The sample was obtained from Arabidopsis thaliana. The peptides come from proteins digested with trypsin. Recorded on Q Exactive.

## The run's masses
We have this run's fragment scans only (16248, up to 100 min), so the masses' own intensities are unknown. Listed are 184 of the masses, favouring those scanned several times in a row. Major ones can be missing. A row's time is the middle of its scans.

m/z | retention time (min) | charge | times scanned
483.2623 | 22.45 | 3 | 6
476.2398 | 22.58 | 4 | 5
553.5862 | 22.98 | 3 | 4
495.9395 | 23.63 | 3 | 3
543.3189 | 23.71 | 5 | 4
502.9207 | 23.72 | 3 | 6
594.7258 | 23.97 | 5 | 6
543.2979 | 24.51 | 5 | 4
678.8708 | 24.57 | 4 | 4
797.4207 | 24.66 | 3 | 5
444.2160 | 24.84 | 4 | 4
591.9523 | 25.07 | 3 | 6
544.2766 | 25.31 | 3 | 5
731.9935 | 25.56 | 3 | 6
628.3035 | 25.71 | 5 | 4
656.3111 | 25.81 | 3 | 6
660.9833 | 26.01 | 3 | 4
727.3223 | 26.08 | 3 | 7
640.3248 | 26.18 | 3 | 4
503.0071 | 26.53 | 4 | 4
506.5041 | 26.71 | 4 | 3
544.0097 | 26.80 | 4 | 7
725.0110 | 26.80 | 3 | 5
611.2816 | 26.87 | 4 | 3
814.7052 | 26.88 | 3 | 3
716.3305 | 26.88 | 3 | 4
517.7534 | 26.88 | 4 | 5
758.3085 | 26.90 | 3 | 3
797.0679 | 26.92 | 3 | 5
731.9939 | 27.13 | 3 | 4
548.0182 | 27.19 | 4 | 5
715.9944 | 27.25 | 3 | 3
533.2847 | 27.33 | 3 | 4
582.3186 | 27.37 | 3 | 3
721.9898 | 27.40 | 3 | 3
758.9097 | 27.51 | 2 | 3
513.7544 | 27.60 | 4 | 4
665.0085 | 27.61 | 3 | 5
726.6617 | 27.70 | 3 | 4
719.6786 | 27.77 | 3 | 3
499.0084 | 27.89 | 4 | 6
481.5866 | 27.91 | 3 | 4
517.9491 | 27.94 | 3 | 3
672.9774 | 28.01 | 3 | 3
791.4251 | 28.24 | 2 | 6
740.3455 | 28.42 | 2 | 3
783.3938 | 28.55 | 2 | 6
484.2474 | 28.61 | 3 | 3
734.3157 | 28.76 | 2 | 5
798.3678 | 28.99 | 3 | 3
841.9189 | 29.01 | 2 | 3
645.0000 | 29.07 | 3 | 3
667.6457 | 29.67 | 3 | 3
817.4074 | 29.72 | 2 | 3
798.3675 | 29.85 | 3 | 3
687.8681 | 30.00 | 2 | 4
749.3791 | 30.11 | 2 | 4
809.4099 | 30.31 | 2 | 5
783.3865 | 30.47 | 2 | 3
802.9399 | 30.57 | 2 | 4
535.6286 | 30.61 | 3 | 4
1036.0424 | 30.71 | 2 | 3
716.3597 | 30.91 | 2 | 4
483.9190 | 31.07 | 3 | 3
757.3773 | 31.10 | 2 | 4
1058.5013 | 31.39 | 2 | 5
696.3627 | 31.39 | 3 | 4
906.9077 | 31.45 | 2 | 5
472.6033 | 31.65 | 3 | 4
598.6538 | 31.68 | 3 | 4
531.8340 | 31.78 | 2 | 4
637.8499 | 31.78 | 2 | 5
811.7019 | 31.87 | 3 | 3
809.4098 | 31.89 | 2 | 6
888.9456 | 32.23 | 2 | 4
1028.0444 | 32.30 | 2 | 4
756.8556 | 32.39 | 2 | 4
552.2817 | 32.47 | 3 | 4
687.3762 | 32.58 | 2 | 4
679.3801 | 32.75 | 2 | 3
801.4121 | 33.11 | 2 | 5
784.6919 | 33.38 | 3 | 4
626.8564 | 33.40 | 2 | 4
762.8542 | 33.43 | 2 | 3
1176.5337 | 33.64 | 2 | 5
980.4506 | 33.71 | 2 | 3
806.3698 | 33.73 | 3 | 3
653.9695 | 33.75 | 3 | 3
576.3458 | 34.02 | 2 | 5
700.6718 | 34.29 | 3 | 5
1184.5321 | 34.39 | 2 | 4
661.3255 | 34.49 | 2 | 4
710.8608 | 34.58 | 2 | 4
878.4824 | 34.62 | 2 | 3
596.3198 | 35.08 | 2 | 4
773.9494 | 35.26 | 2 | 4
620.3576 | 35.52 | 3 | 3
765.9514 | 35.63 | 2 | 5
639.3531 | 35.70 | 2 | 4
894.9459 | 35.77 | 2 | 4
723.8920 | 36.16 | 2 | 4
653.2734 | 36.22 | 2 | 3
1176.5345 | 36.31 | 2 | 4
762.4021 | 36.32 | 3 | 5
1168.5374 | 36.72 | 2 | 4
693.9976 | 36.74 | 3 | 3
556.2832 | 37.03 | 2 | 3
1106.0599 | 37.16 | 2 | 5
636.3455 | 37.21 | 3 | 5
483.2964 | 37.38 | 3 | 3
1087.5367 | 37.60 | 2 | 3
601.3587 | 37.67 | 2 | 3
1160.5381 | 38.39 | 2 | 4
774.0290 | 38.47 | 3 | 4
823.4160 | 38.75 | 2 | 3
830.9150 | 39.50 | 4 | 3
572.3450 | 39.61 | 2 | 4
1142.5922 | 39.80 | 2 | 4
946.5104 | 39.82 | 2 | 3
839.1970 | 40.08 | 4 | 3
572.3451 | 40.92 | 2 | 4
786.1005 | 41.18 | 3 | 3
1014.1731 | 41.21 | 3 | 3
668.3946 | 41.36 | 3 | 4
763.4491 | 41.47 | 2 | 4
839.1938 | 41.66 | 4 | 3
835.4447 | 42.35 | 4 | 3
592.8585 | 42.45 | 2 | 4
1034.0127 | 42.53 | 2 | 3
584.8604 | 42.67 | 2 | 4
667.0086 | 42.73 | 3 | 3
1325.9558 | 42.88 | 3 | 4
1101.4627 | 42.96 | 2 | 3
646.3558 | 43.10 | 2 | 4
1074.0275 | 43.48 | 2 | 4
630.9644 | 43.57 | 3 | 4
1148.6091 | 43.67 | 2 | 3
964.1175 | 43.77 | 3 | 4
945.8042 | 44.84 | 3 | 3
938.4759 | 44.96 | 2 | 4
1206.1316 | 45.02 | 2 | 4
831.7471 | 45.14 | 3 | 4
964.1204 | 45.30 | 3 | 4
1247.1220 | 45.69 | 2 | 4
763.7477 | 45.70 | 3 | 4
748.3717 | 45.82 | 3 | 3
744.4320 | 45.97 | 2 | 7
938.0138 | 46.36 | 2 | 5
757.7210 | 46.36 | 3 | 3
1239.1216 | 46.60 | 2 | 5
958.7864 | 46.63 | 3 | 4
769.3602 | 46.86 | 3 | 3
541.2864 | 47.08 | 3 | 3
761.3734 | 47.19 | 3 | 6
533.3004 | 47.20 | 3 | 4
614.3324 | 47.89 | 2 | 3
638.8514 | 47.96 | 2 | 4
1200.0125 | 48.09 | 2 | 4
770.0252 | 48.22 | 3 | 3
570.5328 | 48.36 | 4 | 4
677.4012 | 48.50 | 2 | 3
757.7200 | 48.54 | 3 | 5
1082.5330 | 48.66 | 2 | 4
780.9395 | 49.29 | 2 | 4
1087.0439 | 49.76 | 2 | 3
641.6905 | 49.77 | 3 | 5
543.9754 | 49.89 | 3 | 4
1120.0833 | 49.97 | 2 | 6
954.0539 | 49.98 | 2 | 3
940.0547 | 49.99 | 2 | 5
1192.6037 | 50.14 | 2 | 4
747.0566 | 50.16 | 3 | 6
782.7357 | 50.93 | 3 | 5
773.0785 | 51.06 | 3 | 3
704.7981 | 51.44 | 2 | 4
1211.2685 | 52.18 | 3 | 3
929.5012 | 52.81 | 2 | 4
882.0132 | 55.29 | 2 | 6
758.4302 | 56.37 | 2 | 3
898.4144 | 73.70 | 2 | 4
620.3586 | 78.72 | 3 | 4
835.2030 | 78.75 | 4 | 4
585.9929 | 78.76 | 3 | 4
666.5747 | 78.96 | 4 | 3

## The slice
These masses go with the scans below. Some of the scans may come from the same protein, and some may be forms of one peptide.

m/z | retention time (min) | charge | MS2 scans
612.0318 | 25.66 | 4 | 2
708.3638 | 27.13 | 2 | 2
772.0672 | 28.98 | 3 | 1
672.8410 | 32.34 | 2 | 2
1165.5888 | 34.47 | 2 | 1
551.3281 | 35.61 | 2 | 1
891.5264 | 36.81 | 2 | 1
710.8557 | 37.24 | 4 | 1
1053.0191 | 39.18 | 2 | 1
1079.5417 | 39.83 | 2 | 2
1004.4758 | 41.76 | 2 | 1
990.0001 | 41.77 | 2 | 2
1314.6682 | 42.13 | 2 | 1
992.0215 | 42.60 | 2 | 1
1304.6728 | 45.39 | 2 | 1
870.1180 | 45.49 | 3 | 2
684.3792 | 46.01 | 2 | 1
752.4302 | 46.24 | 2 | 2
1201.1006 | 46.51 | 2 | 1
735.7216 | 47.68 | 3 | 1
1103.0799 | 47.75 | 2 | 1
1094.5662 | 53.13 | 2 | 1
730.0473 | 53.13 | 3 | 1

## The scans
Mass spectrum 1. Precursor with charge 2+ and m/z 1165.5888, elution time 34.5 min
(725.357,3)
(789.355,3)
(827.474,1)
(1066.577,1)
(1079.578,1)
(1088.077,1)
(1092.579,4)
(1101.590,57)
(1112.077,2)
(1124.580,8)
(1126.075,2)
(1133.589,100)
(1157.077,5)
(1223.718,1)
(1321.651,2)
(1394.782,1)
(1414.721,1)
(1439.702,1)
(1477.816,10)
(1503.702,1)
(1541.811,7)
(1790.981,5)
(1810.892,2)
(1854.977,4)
Marked peaks:
y9: 827.474
y13: 1223.718
y15: 1394.782
y16: 1541.811
y19: 1854.977
b7: 789.355
b14: 1503.702
y16-CH4SO: 1477.816
y19-CH4SO: 1790.981
b7-CH4SO: 725.357
b14-CH4SO: 1439.702
p-CH4SO 2+: 1133.589
p-NH3 2+: 1157.077
Putative peptide: RGM[Oxidation]DVVDM[Oxidation]GNPLSVPVGGATLGR
Probability: 0.60
Runners-up: anything else (confidence 0.40)

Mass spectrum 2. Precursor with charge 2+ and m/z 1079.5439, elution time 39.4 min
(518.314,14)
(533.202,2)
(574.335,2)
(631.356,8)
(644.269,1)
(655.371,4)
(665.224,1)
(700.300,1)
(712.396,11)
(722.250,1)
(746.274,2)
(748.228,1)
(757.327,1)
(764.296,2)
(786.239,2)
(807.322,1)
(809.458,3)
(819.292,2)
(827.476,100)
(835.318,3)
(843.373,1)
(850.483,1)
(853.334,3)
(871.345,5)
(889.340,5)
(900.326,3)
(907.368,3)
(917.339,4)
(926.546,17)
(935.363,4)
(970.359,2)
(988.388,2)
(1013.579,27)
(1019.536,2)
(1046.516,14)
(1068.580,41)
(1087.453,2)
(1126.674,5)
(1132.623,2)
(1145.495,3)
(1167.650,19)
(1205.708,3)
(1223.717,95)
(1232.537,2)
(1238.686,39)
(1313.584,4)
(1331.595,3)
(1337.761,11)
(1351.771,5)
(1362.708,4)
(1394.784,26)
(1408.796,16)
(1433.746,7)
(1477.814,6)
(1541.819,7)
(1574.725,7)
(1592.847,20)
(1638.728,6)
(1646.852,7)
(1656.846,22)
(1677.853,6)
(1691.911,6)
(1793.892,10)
Marked peaks:
y6: 574.335
y7: 631.356
y9: 827.476
y10: 926.546
y11: 1013.579
y13: 1223.717
y14: 1337.761
y15: 1394.784
y16: 1541.819
y17: 1656.846
b7: 764.296
b9: 935.363
b11: 1145.495
b12: 1232.537
b13: 1331.595
y13-H2O: 1205.708
y16-CH4SO: 1477.814
y17-CH4SO: 1592.847
y18-CH4SO: 1691.911
b7-CH4SO: 700.300
b8-CH4SO: 757.327
b13-H2O: 1313.584
a9: 907.368
Putative peptide: GMDVVDM[Oxidation]GNPLSVPVGGATLGR
Probability: 0.99
Runners-up: -
Apparently also in the isolation window: AGSMDNGDGIAVGWLGHPVFR (2+), giving y4 518.314, y5 655.371, y6 712.396, y9 1068.580, y10 1167.650, y11 1238.686, y12 1351.771, y13 1408.796

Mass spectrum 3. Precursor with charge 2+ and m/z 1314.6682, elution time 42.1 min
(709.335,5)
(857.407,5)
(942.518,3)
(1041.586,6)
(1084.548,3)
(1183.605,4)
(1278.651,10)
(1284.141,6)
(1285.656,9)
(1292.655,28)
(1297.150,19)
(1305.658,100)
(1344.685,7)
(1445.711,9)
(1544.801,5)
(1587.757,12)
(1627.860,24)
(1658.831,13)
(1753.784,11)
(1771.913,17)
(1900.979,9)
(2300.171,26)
Marked peaks:
y8: 942.518
y9: 1041.586
y11: 1344.685
y12: 1445.711
y13: 1544.801
y14: 1658.831
y15: 1771.913
y16: 1900.979
y20: 2300.171
b8: 857.407
b10: 1084.548
b11: 1183.605
b14: 1587.757
p-H2O 2+: 1305.658
Putative peptide: GRDTLGQEINVTC[Carbamidomethyl]E[Methyl]VQQLLGNNR
Probability: 0.40
Runners-up: anything else (confidence 0.60)

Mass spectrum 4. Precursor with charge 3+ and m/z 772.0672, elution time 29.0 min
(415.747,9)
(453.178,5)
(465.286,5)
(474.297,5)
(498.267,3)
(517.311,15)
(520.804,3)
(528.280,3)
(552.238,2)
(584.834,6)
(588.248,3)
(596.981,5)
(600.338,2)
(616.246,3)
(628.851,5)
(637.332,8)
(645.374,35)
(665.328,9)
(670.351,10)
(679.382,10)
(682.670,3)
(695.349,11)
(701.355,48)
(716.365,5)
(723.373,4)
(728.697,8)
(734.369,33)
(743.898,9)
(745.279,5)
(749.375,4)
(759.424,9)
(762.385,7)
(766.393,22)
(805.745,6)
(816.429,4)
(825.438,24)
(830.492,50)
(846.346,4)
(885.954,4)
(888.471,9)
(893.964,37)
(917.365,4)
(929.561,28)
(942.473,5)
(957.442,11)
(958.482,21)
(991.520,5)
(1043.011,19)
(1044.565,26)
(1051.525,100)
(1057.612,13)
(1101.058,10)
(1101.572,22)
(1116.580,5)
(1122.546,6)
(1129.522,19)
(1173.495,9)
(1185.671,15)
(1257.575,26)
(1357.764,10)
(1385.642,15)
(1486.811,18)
Marked peaks:
y4: 517.311
y5: 645.374
y6: 830.492
y6 2+: 415.747
y7: 929.561
y7 2+: 465.286
y8: 1057.612
y9: 1185.671
y10 2+: 628.851
y11: 1357.764
y11 2+: 679.382
y12: 1486.811
y12 2+: 743.898
y13 2+: 825.438
y14 2+: 893.964
y15 2+: 958.482
y17 2+: 1051.525
y17 3+: 701.355
y18 2+: 1101.058
y18 3+: 734.369
b6: 665.328
b8: 957.442
b10: 1129.522
b11: 1257.575
b12: 1385.642
y8-NH3 2+: 520.804
y9-NH3 2+: 584.834
y13-H2O 2+: 816.429
y17-NH3 2+: 1043.011
a6: 637.332
p-NH3 3+: 766.393
int(GEEH): 453.178
Putative peptide: IVGEEHYETAQQVK[Carbamidomethyl]QTLQR
Probability: 0.90
Runners-up: -

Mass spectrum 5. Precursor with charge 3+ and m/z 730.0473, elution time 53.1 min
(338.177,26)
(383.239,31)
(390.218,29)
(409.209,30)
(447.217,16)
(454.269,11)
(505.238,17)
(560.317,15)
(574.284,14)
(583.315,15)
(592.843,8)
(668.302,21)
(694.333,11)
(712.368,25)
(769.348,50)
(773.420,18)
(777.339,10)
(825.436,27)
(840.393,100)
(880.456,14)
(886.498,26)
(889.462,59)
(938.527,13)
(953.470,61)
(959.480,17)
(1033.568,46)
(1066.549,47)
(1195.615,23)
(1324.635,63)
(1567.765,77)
Marked peaks:
y4: 505.238
y5: 668.302
y6: 769.348
y7: 840.393
y8: 953.470
y9: 1066.549
y10: 1195.615
y11: 1324.635
y12 2+: 712.368
y14: 1567.765
y16 2+: 889.462
y16-H2O 2+: 880.456
int(PLGSV): 454.269
int(PLGSVE): 583.315
Putative peptide: [Gln->pyro-Glu]-QSLVPLGSVEELLATYDSQR
Probability: 0.99
Runners-up: -

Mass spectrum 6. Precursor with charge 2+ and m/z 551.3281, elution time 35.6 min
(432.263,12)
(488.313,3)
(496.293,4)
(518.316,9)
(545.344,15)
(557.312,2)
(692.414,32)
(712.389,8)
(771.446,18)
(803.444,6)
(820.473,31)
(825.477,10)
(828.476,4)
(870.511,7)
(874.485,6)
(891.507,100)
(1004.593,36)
Marked peaks:
y4: 432.263
y5: 545.344
y6: 692.414
y7: 820.473
y8: 891.507
y9: 1004.593
b5: 557.312
y7-NH3: 803.444
y8-NH3: 874.485
Putative peptide: PLAQFISVAR
Probability: 0.99
Runners-up: -

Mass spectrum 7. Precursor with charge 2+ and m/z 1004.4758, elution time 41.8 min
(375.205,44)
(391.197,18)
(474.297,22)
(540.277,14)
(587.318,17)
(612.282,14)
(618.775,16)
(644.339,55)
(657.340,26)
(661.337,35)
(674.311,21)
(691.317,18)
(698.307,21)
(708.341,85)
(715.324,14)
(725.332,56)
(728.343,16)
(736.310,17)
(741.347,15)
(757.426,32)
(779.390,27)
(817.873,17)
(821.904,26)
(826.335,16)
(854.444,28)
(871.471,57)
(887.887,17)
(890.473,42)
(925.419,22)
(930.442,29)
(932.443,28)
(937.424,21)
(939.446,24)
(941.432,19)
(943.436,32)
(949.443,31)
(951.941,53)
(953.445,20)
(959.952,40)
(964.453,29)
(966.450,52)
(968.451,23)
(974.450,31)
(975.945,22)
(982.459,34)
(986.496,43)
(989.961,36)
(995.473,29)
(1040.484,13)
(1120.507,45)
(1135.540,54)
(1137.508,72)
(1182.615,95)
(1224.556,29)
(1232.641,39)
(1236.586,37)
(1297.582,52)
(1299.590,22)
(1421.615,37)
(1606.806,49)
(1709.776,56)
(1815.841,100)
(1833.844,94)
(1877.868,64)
Marked peaks:
y3: 391.197
y5: 587.318
y6: 644.339
y7: 757.426
y8: 871.471
y9: 986.496
y11: 1182.615
b3: 375.205
b7: 826.335
b17: 1833.844
y8-NH3: 854.444
p-H2O 2+: 995.473
Putative peptide: IFNVLGEPVDNLGPVDTR with an iron(III) ion in place of three protons (+52.911 Da) (unlocalised)
Probability: 0.90
Runners-up: -

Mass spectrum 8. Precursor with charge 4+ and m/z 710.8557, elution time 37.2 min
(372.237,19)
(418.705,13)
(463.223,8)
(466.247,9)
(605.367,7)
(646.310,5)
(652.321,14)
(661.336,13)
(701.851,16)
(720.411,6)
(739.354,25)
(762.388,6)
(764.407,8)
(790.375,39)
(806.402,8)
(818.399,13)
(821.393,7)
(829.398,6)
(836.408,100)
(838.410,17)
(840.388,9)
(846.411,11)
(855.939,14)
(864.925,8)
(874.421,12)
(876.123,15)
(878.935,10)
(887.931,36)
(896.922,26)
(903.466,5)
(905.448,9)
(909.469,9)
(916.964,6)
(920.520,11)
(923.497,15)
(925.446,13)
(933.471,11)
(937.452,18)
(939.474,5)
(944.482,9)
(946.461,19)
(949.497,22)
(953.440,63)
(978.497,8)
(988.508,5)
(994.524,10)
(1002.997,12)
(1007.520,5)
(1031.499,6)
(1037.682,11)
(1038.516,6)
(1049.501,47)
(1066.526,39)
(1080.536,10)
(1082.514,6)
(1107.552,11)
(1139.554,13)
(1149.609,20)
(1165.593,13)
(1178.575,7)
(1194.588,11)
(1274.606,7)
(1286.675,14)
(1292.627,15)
Marked peaks:
y3: 466.247
y4: 652.321
y5: 739.354
y6: 836.408
y6 2+: 418.705
y7: 949.497
y9: 1149.609
y10: 1286.675
y13 2+: 838.410
y14 2+: 887.931
y15 2+: 944.482
b5: 661.336
b6: 790.375
b7: 953.440
b8: 1066.526
b9: 1165.593
b13 2+: 846.411
b14 2+: 896.922
b15 2+: 946.461
b16 2+: 1002.997
y6-H2O: 818.399
y13-H2O 2+: 829.398
y14-CH4SO 2+: 855.939
y14-H2O 2+: 878.935
y18-NH3 2+: 1139.554
b8-NH3: 1049.501
b15-H2O 2+: 937.452
a7: 925.446
Putative peptide: IFREDEYLVNM[Oxidation]QHTVIPSWYQR
Probability: 0.99
Runners-up: -

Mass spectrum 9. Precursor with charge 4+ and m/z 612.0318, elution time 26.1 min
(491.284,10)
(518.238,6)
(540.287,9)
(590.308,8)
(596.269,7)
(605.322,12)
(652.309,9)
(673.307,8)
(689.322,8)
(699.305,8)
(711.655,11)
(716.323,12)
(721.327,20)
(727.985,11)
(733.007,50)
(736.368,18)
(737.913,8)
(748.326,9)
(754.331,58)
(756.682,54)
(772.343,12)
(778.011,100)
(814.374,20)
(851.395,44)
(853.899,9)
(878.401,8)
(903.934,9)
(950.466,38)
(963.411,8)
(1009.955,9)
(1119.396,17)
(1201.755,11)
Marked peaks:
y5: 491.284
y6: 605.322
y7: 736.368
y8: 851.395
y9: 950.466
y15 2+: 814.374
y18 3+: 673.307
y19 3+: 716.323
y20 3+: 754.331
y21 3+: 778.011
b13 2+: 748.326
Putative peptide: IANEM[Oxidation]DKGM[Oxidation]ETDKVDMNSISGK
Probability: 0.99
Runners-up: -

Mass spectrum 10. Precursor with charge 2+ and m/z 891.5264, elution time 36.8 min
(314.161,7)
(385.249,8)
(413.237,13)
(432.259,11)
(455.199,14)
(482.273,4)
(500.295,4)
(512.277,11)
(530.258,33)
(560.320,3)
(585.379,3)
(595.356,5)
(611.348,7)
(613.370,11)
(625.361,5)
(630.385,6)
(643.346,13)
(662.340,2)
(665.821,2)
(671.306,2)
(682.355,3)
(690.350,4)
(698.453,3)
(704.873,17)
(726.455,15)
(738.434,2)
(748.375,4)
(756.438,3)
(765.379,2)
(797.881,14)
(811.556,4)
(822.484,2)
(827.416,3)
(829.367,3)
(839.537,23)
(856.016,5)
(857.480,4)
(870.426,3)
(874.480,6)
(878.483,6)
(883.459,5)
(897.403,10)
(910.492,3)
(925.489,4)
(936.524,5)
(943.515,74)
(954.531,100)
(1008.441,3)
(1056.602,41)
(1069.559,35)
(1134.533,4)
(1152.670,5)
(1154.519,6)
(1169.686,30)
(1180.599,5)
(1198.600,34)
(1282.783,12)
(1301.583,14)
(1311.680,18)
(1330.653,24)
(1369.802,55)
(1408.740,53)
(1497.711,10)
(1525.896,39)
Marked peaks: none made
Putative peptide: not identified

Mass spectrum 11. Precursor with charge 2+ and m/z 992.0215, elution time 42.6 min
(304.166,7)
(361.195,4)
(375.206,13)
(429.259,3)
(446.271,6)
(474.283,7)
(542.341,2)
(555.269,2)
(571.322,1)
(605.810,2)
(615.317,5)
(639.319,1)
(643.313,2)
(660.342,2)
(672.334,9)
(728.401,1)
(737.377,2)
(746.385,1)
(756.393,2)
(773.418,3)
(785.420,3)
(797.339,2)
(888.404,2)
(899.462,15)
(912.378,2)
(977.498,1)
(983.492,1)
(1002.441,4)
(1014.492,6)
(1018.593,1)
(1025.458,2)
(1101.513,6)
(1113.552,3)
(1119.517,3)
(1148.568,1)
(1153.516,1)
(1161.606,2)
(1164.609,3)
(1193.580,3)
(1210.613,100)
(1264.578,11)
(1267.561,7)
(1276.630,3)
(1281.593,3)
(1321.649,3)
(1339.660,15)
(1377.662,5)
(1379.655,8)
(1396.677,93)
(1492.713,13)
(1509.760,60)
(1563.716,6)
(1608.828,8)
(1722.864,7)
Marked peaks:
y2: 304.166
y5: 615.317
y6: 672.334
y7: 785.420
y8: 899.462
y9: 1014.492
y10: 1113.552
y11: 1210.613
y11 2+: 605.810
y12: 1339.660
y13: 1396.677
y14: 1509.760
y15: 1608.828
y16: 1722.864
b3: 375.206
b7: 773.418
y11-NH3: 1193.580
y12-H2O: 1321.649
y13-NH3: 1379.655
y14-H2O 2+: 746.385
b7-NH3: 756.393
Putative peptide: IFNVLGEPVDNLGPVDT[Formyl]R
Probability: 0.85
Runners-up: anything else (confidence 0.15)

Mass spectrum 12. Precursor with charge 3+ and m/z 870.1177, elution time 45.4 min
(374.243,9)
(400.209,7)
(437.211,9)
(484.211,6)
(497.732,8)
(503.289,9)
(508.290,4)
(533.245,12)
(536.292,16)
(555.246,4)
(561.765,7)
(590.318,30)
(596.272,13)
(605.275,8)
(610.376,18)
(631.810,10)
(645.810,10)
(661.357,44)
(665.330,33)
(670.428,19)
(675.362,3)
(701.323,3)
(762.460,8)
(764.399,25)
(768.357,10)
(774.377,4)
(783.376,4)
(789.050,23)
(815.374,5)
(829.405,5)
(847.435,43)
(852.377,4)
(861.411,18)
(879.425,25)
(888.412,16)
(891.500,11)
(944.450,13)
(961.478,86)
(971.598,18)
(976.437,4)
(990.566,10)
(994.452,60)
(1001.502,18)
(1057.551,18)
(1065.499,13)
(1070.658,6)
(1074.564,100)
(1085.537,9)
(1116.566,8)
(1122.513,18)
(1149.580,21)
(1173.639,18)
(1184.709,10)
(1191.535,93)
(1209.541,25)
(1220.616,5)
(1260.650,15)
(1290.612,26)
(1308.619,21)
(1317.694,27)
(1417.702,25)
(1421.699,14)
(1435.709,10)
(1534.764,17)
Marked peaks:
y3: 374.243
y4: 503.289
y5: 590.318
y6: 661.357
y7: 847.435
y8: 961.478
y9: 1074.564
y10: 1173.639
y11: 1260.650
y12: 1317.694
b8: 762.460
b9: 891.500
b10: 990.566
b12: 1220.616
b15: 1435.709
b16: 1534.764
y8-NH3: 944.450
y9-NH3: 1057.551
y21-H2O 2+: 1085.537
b15-H2O: 1417.702
Putative peptide: LLPPGGQVEVDDAGSVINWASENLK
Probability: 0.99
Runners-up: -

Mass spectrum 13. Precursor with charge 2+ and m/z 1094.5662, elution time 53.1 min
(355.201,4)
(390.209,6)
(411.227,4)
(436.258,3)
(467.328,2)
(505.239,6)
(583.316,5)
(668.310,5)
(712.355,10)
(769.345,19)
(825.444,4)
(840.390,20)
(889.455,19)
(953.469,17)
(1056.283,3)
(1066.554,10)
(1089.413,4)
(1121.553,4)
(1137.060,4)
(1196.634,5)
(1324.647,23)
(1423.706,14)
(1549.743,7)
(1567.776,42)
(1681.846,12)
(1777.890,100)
The same neutral mass as scan 5, at another charge and at about the same time. Recurring here: scan 5's y6, y7, y8, y9, y11, y12 2+, y14 and y16 2+.
Marked peaks:
y3: 390.209
y4: 505.239
y5: 668.310
y6: 769.345
y7: 840.390
y8: 953.469
y9: 1066.554
y11: 1324.647
y12: 1423.706
y12 2+: 712.355
y14: 1567.776
y16: 1777.890
y16 2+: 889.455
b4: 411.227
y14-H2O: 1549.743
int(PLGS): 355.201
Putative peptide: [Gln->pyro-Glu]-QSLVPLGSVEELLATYDSQR
Probability: 0.99
Runners-up: -

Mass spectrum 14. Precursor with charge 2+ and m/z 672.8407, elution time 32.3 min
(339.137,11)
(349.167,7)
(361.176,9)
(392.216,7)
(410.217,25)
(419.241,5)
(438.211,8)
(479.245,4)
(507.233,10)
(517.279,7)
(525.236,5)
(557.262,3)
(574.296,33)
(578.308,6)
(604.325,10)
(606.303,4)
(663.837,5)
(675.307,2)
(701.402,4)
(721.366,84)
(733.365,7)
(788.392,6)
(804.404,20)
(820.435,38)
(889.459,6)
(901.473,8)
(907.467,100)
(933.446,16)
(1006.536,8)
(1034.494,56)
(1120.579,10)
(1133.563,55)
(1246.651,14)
Marked peaks:
y5: 517.279
y6: 574.296
y7: 721.366
y8: 820.435
y9: 907.467
y10: 1006.536
y12: 1120.579
b5: 438.211
y9-H2O: 889.459
b6-H2O: 507.233
b7-H2O: 606.303
a5: 410.217
p-H2O 2+: 663.837
Putative peptide: AH[Oxidation]GGVSVFGGVGER
Probability: 0.75
Runners-up: anything else (confidence 0.25)

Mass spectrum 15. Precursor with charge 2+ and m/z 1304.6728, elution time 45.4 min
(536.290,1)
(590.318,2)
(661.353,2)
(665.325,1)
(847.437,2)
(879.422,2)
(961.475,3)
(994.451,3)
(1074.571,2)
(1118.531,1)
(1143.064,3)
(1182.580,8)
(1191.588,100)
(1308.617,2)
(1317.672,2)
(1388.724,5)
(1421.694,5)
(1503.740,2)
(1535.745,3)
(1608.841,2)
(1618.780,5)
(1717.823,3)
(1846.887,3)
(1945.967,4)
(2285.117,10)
The same neutral mass as scan 12, in a different charge state and at about the same time. Shared peaks include scan 12's y5, y6, y7, y8, y9 and y12.
Marked peaks:
y5: 590.318
y6: 661.353
y7: 847.437
y8: 961.475
y9: 1074.571
y12: 1317.672
y13: 1388.724
y14: 1503.740
y15: 1618.780
y17: 1846.887
y18: 1945.967
y22: 2285.117
y22 2+: 1143.064
y23 2+: 1191.588
y23-H2O 2+: 1182.580
Putative peptide: LLPPGGQVEVDDAGSVINWASENLK
Probability: 0.99
Runners-up: -

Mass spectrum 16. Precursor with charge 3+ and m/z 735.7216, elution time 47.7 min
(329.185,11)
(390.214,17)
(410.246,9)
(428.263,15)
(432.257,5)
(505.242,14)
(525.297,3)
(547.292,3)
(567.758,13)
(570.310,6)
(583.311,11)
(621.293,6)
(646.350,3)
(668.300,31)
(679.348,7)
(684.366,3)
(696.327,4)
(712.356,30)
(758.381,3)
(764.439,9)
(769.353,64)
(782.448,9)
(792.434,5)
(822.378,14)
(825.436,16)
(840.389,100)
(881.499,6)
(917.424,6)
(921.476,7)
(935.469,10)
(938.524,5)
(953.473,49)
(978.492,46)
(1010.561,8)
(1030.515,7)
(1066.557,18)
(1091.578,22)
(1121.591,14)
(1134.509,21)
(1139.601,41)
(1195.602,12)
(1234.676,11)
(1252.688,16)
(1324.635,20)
Compared with scan 5, this peptide measures about 17.02 Da heavier. Recurring here: that scan's y5, y6, y7, y8, y9, y10, y11 and y12 2+.
Marked peaks:
y3: 390.214
y4: 505.242
y5: 668.300
y6: 769.353
y7: 840.389
y8: 953.473
y9: 1066.557
y10: 1195.602
y11: 1324.635
y12 2+: 712.356
b3: 329.185
b5: 525.297
b8: 782.448
b9: 881.499
b10: 1010.561
b11: 1139.601
b12: 1252.688
y7-H2O: 822.378
y8-H2O: 935.469
y19-NH3 2+: 1030.515
b4-H2O: 410.246
b8-H2O: 764.439
b11-H2O: 1121.591
b12-H2O: 1234.676
int(PLGSVE): 583.311
Putative peptide: QSLVPLGSVEELLATYDSQR
Probability: 0.99
Runners-up: -

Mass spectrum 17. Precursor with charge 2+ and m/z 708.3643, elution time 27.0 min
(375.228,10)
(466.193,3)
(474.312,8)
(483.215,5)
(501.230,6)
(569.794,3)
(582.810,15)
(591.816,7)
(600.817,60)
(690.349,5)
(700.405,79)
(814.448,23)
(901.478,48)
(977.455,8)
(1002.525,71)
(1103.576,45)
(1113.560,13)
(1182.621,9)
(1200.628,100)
Marked peaks:
y6: 700.405
y7: 814.448
y8: 901.478
y9: 1002.525
y10: 1103.576
y11: 1200.628
y11 2+: 600.817
y11-H2O: 1182.621
y11-H2O 2+: 591.816
int(PTTSN): 501.230
Putative peptide: TNPTTSNPEVSIR
Probability: 0.99
Runners-up: -

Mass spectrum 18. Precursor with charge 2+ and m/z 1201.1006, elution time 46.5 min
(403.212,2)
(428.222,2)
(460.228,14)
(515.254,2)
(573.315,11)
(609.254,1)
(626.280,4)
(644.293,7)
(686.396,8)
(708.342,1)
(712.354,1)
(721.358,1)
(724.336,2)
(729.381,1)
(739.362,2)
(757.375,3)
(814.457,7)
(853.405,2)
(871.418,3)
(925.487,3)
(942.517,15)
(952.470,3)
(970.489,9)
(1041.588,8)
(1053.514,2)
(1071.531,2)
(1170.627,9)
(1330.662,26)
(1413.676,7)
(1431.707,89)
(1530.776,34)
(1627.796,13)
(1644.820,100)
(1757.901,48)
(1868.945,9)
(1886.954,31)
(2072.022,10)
Marked peaks:
y3: 403.212
y4: 460.228
y5: 573.315
y6: 686.396
y7: 814.457
y8: 942.517
y9: 1041.588
y10: 1170.627
y11: 1330.662
y12: 1431.707
y13: 1530.776
y14: 1644.820
y15: 1757.901
y16: 1886.954
y18: 2072.022
b5: 515.254
b6: 644.293
b7: 757.375
b8: 871.418
b9: 970.489
b10: 1071.531
y8-NH3: 925.487
y14-NH3: 1627.796
y16-H2O: 1868.945
b6-H2O: 626.280
b7-H2O: 739.362
b8-H2O: 853.405
b9-H2O: 952.470
b10-H2O: 1053.514
a7: 729.381
Putative peptide: DTLGQEINVTC[Carbamidomethyl]EVQQLLGNNR
Probability: 0.99
Runners-up: -

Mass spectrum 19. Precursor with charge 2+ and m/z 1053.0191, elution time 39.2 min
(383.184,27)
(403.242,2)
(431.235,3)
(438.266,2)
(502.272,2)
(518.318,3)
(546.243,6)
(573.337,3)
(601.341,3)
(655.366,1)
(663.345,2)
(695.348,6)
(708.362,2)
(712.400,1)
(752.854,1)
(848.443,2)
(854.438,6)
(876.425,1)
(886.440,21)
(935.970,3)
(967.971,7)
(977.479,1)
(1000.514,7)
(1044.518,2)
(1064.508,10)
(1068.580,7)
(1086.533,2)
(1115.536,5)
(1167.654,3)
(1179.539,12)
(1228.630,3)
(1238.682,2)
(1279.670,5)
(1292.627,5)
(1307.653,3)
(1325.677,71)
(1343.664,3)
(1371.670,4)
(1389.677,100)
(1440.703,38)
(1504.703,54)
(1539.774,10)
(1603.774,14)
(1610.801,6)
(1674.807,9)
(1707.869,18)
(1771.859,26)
Marked peaks:
y7: 876.425
y8: 977.479
y9: 1064.508
y10: 1179.539
y11: 1292.627
y12: 1389.677
y12 2+: 695.348
y13: 1504.703
y13 2+: 752.854
y14: 1603.774
y15: 1674.807
y16: 1771.859
y16 2+: 886.440
y17 2+: 967.971
b4: 431.235
b5: 502.272
b6: 601.341
y9-CH4SO: 1000.514
y10-CH4SO: 1115.536
y11-CH4SO: 1228.630
y12-CH4SO: 1325.677
y12-H2O: 1371.670
y12-CH4SO 2+: 663.345
y13-CH4SO: 1440.703
y14-CH4SO: 1539.774
y16-CH4SO: 1707.869
y16-CH4SO 2+: 854.438
y17-CH4SO 2+: 935.970
p-NH3 2+: 1044.518
Putative peptide: GIYPAVDPLDSTS[Formyl]TM[Oxidation]LQPR
Probability: 0.45
Runners-up: GIYPAVDPLDSTST[Formyl]M[Oxidation]LQPR (confidence 0.25); GIYPAVDPLDST[Formyl]STM[Oxidation]LQPR (confidence 0.20); anything else (confidence 0.10)

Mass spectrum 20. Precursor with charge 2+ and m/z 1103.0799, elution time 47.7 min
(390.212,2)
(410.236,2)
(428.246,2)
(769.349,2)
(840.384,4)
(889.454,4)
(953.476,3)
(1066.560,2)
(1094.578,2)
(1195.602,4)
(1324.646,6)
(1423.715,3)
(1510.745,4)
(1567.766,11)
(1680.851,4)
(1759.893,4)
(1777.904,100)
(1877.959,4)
The same neutral mass as scan 16, in a different charge state and at about the same time. Shared peaks include scan 16's y3, y6, y7, y8, y9, y10 and y11.
Marked peaks:
y3: 390.212
y6: 769.349
y7: 840.384
y8: 953.476
y9: 1066.560
y10: 1195.602
y11: 1324.646
y12: 1423.715
y13: 1510.745
y14: 1567.766
y15: 1680.851
y16: 1777.904
y16 2+: 889.454
b4: 428.246
y16-H2O: 1759.893
b4-H2O: 410.236
p-NH3 2+: 1094.578
Putative peptide: QSLVPLGSVEELLATYDSQR
Probability: 0.99
Runners-up: -

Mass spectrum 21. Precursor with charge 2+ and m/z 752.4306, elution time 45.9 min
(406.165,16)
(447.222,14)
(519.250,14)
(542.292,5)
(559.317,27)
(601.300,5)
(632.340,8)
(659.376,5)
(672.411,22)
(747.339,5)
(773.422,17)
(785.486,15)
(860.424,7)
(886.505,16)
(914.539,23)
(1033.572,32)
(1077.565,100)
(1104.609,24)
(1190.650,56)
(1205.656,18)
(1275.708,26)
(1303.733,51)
Marked peaks:
y5: 559.317
y6: 672.411
y7: 785.486
y8: 914.539
y9: 1077.565
y10: 1190.650
y11: 1303.733
y5-NH3: 542.292
int(IM[Dioxidation]E): 406.165
int(LIM[Dioxidation]E): 519.250
Putative peptide: TVLIM[Dioxidation]ELINNIAK
Probability: 0.90
Runners-up: -

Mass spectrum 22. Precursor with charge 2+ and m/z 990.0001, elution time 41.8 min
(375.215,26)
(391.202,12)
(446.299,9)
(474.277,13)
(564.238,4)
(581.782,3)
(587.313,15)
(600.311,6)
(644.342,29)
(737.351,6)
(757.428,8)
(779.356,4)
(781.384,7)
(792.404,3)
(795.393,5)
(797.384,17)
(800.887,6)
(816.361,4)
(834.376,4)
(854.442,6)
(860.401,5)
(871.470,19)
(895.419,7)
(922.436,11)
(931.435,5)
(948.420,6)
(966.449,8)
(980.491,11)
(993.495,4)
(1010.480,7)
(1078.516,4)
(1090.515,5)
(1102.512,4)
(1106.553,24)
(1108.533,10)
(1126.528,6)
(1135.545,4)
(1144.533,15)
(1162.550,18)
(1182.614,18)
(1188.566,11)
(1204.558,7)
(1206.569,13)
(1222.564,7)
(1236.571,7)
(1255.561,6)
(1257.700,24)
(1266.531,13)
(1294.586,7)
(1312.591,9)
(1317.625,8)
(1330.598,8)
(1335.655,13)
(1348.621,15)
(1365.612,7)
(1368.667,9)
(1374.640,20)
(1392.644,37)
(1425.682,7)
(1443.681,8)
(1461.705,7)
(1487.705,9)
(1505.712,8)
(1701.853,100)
Marked peaks:
y3: 391.202
y5: 587.313
y6: 644.342
y7: 757.428
y8: 871.470
y11: 1182.614
y13: 1392.644
y14: 1505.712
b4: 474.277
b7: 797.384
b9: 993.495
b10: 1108.533
b11: 1222.564
b12: 1335.655
y8-NH3: 854.442
y14-H2O: 1487.705
b7-H2O: 779.356
b10-H2O: 1090.515
b11-H2O: 1204.558
b12-H2O: 1317.625
b13-H2O: 1374.640
Putative peptide: IFNVLGEPVDNLGPVDTR with an aluminium ion in place of three protons (+23.958 Da); the site is not settled
Probability: 0.40
Runners-up: anything else (confidence 0.60)

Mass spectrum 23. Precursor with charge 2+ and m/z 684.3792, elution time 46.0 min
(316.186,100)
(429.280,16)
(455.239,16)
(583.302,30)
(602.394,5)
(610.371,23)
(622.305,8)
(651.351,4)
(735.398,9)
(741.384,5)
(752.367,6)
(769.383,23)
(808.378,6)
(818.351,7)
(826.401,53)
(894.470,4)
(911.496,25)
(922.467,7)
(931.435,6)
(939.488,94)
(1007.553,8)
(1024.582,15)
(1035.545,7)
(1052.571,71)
Marked peaks:
y3: 316.186
b4: 455.239
b5: 583.302
b6: 769.383
b7: 826.401
b8: 939.488
b9: 1052.571
b7-H2O: 808.378
b8-NH3: 922.467
b9-NH3: 1035.545
a6: 741.384
a8: 911.496
a9: 1024.582
Putative peptide: GFLHQWGILPSL
Probability: 0.99
Runners-up: -

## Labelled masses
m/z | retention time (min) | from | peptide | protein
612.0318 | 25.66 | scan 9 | IANEM[Oxidation]DKGM[Oxidation]ETDKVDMNSISGK | At3g28290
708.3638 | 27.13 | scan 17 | TNPTTSNPEVSIR | atpB
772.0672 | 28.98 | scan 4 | IVGEEHYETAQQVK[Carbamidomethyl]QTLQR | atpB
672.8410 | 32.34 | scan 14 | AH[Oxidation]GGVSVFGGVGER (uncertain) | atpB, if the peptide is right
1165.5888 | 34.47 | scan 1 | RGM[Oxidation]DVVDM[Oxidation]GNPLSVPVGGATLGR (uncertain) | atpB, if the peptide is right
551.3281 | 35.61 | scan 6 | PLAQFISVAR | FC2
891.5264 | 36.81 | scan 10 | unlabelled | -
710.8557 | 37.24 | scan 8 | IFREDEYLVNM[Oxidation]QHTVIPSWYQR | FC2
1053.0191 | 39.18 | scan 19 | GIYPAVDPLDSTS[Formyl]TM[Oxidation]LQPR (site uncertain) | atpB
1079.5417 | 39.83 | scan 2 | GMDVVDM[Oxidation]GNPLSVPVGGATLGR | atpB
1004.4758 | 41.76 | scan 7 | IFNVLGEPVDNLGPVDTR with an iron(III) ion in place of three protons (+52.911 Da) (unlocalised) | atpB
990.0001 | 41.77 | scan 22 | IFNVLGEPVDNLGPVDTR with an aluminium ion in place of three protons (+23.958 Da) (unlocalised) (only a guess) | atpB, if the peptide is right
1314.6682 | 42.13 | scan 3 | GRDTLGQEINVTC[Carbamidomethyl]E[Methyl]VQQLLGNNR (only a guess) | atpB, if the peptide is right
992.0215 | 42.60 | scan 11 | IFNVLGEPVDNLGPVDT[Formyl]R | atpB
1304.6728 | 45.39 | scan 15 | LLPPGGQVEVDDAGSVINWASENLK | CLH1
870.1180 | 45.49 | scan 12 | LLPPGGQVEVDDAGSVINWASENLK | CLH1
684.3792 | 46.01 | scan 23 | GFLHQWGILPSL | FC2
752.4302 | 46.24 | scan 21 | TVLIM[Dioxidation]ELINNIAK | atpB
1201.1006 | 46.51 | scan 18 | DTLGQEINVTC[Carbamidomethyl]EVQQLLGNNR | atpB
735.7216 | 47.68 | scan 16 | QSLVPLGSVEELLATYDSQR | FC2
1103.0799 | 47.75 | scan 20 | QSLVPLGSVEELLATYDSQR | FC2
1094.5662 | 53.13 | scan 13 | [Gln->pyro-Glu]-QSLVPLGSVEELLATYDSQR | FC2
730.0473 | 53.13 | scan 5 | [Gln->pyro-Glu]-QSLVPLGSVEELLATYDSQR | FC2

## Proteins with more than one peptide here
- Scans 2, 4, 7, 11, 17, 18, 19 and 21: 7 peptides of ATP synthase subunit beta, chloroplastic (atpB, P19366). These scans cover residues 3-15, 53-73, 88-127, 179-191 and 360-397 of its 498 residues. Scans 1, 3, 14 and 22 may belong here too.
- Scans 5, 6, 8, 13, 16, 20 and 23: 4 peptides of Ferrochelatase-2, chloroplastic (FC2, O04921). These scans cover residues 143-152, 243-264, 439-458 and 501-512 of its 512 residues.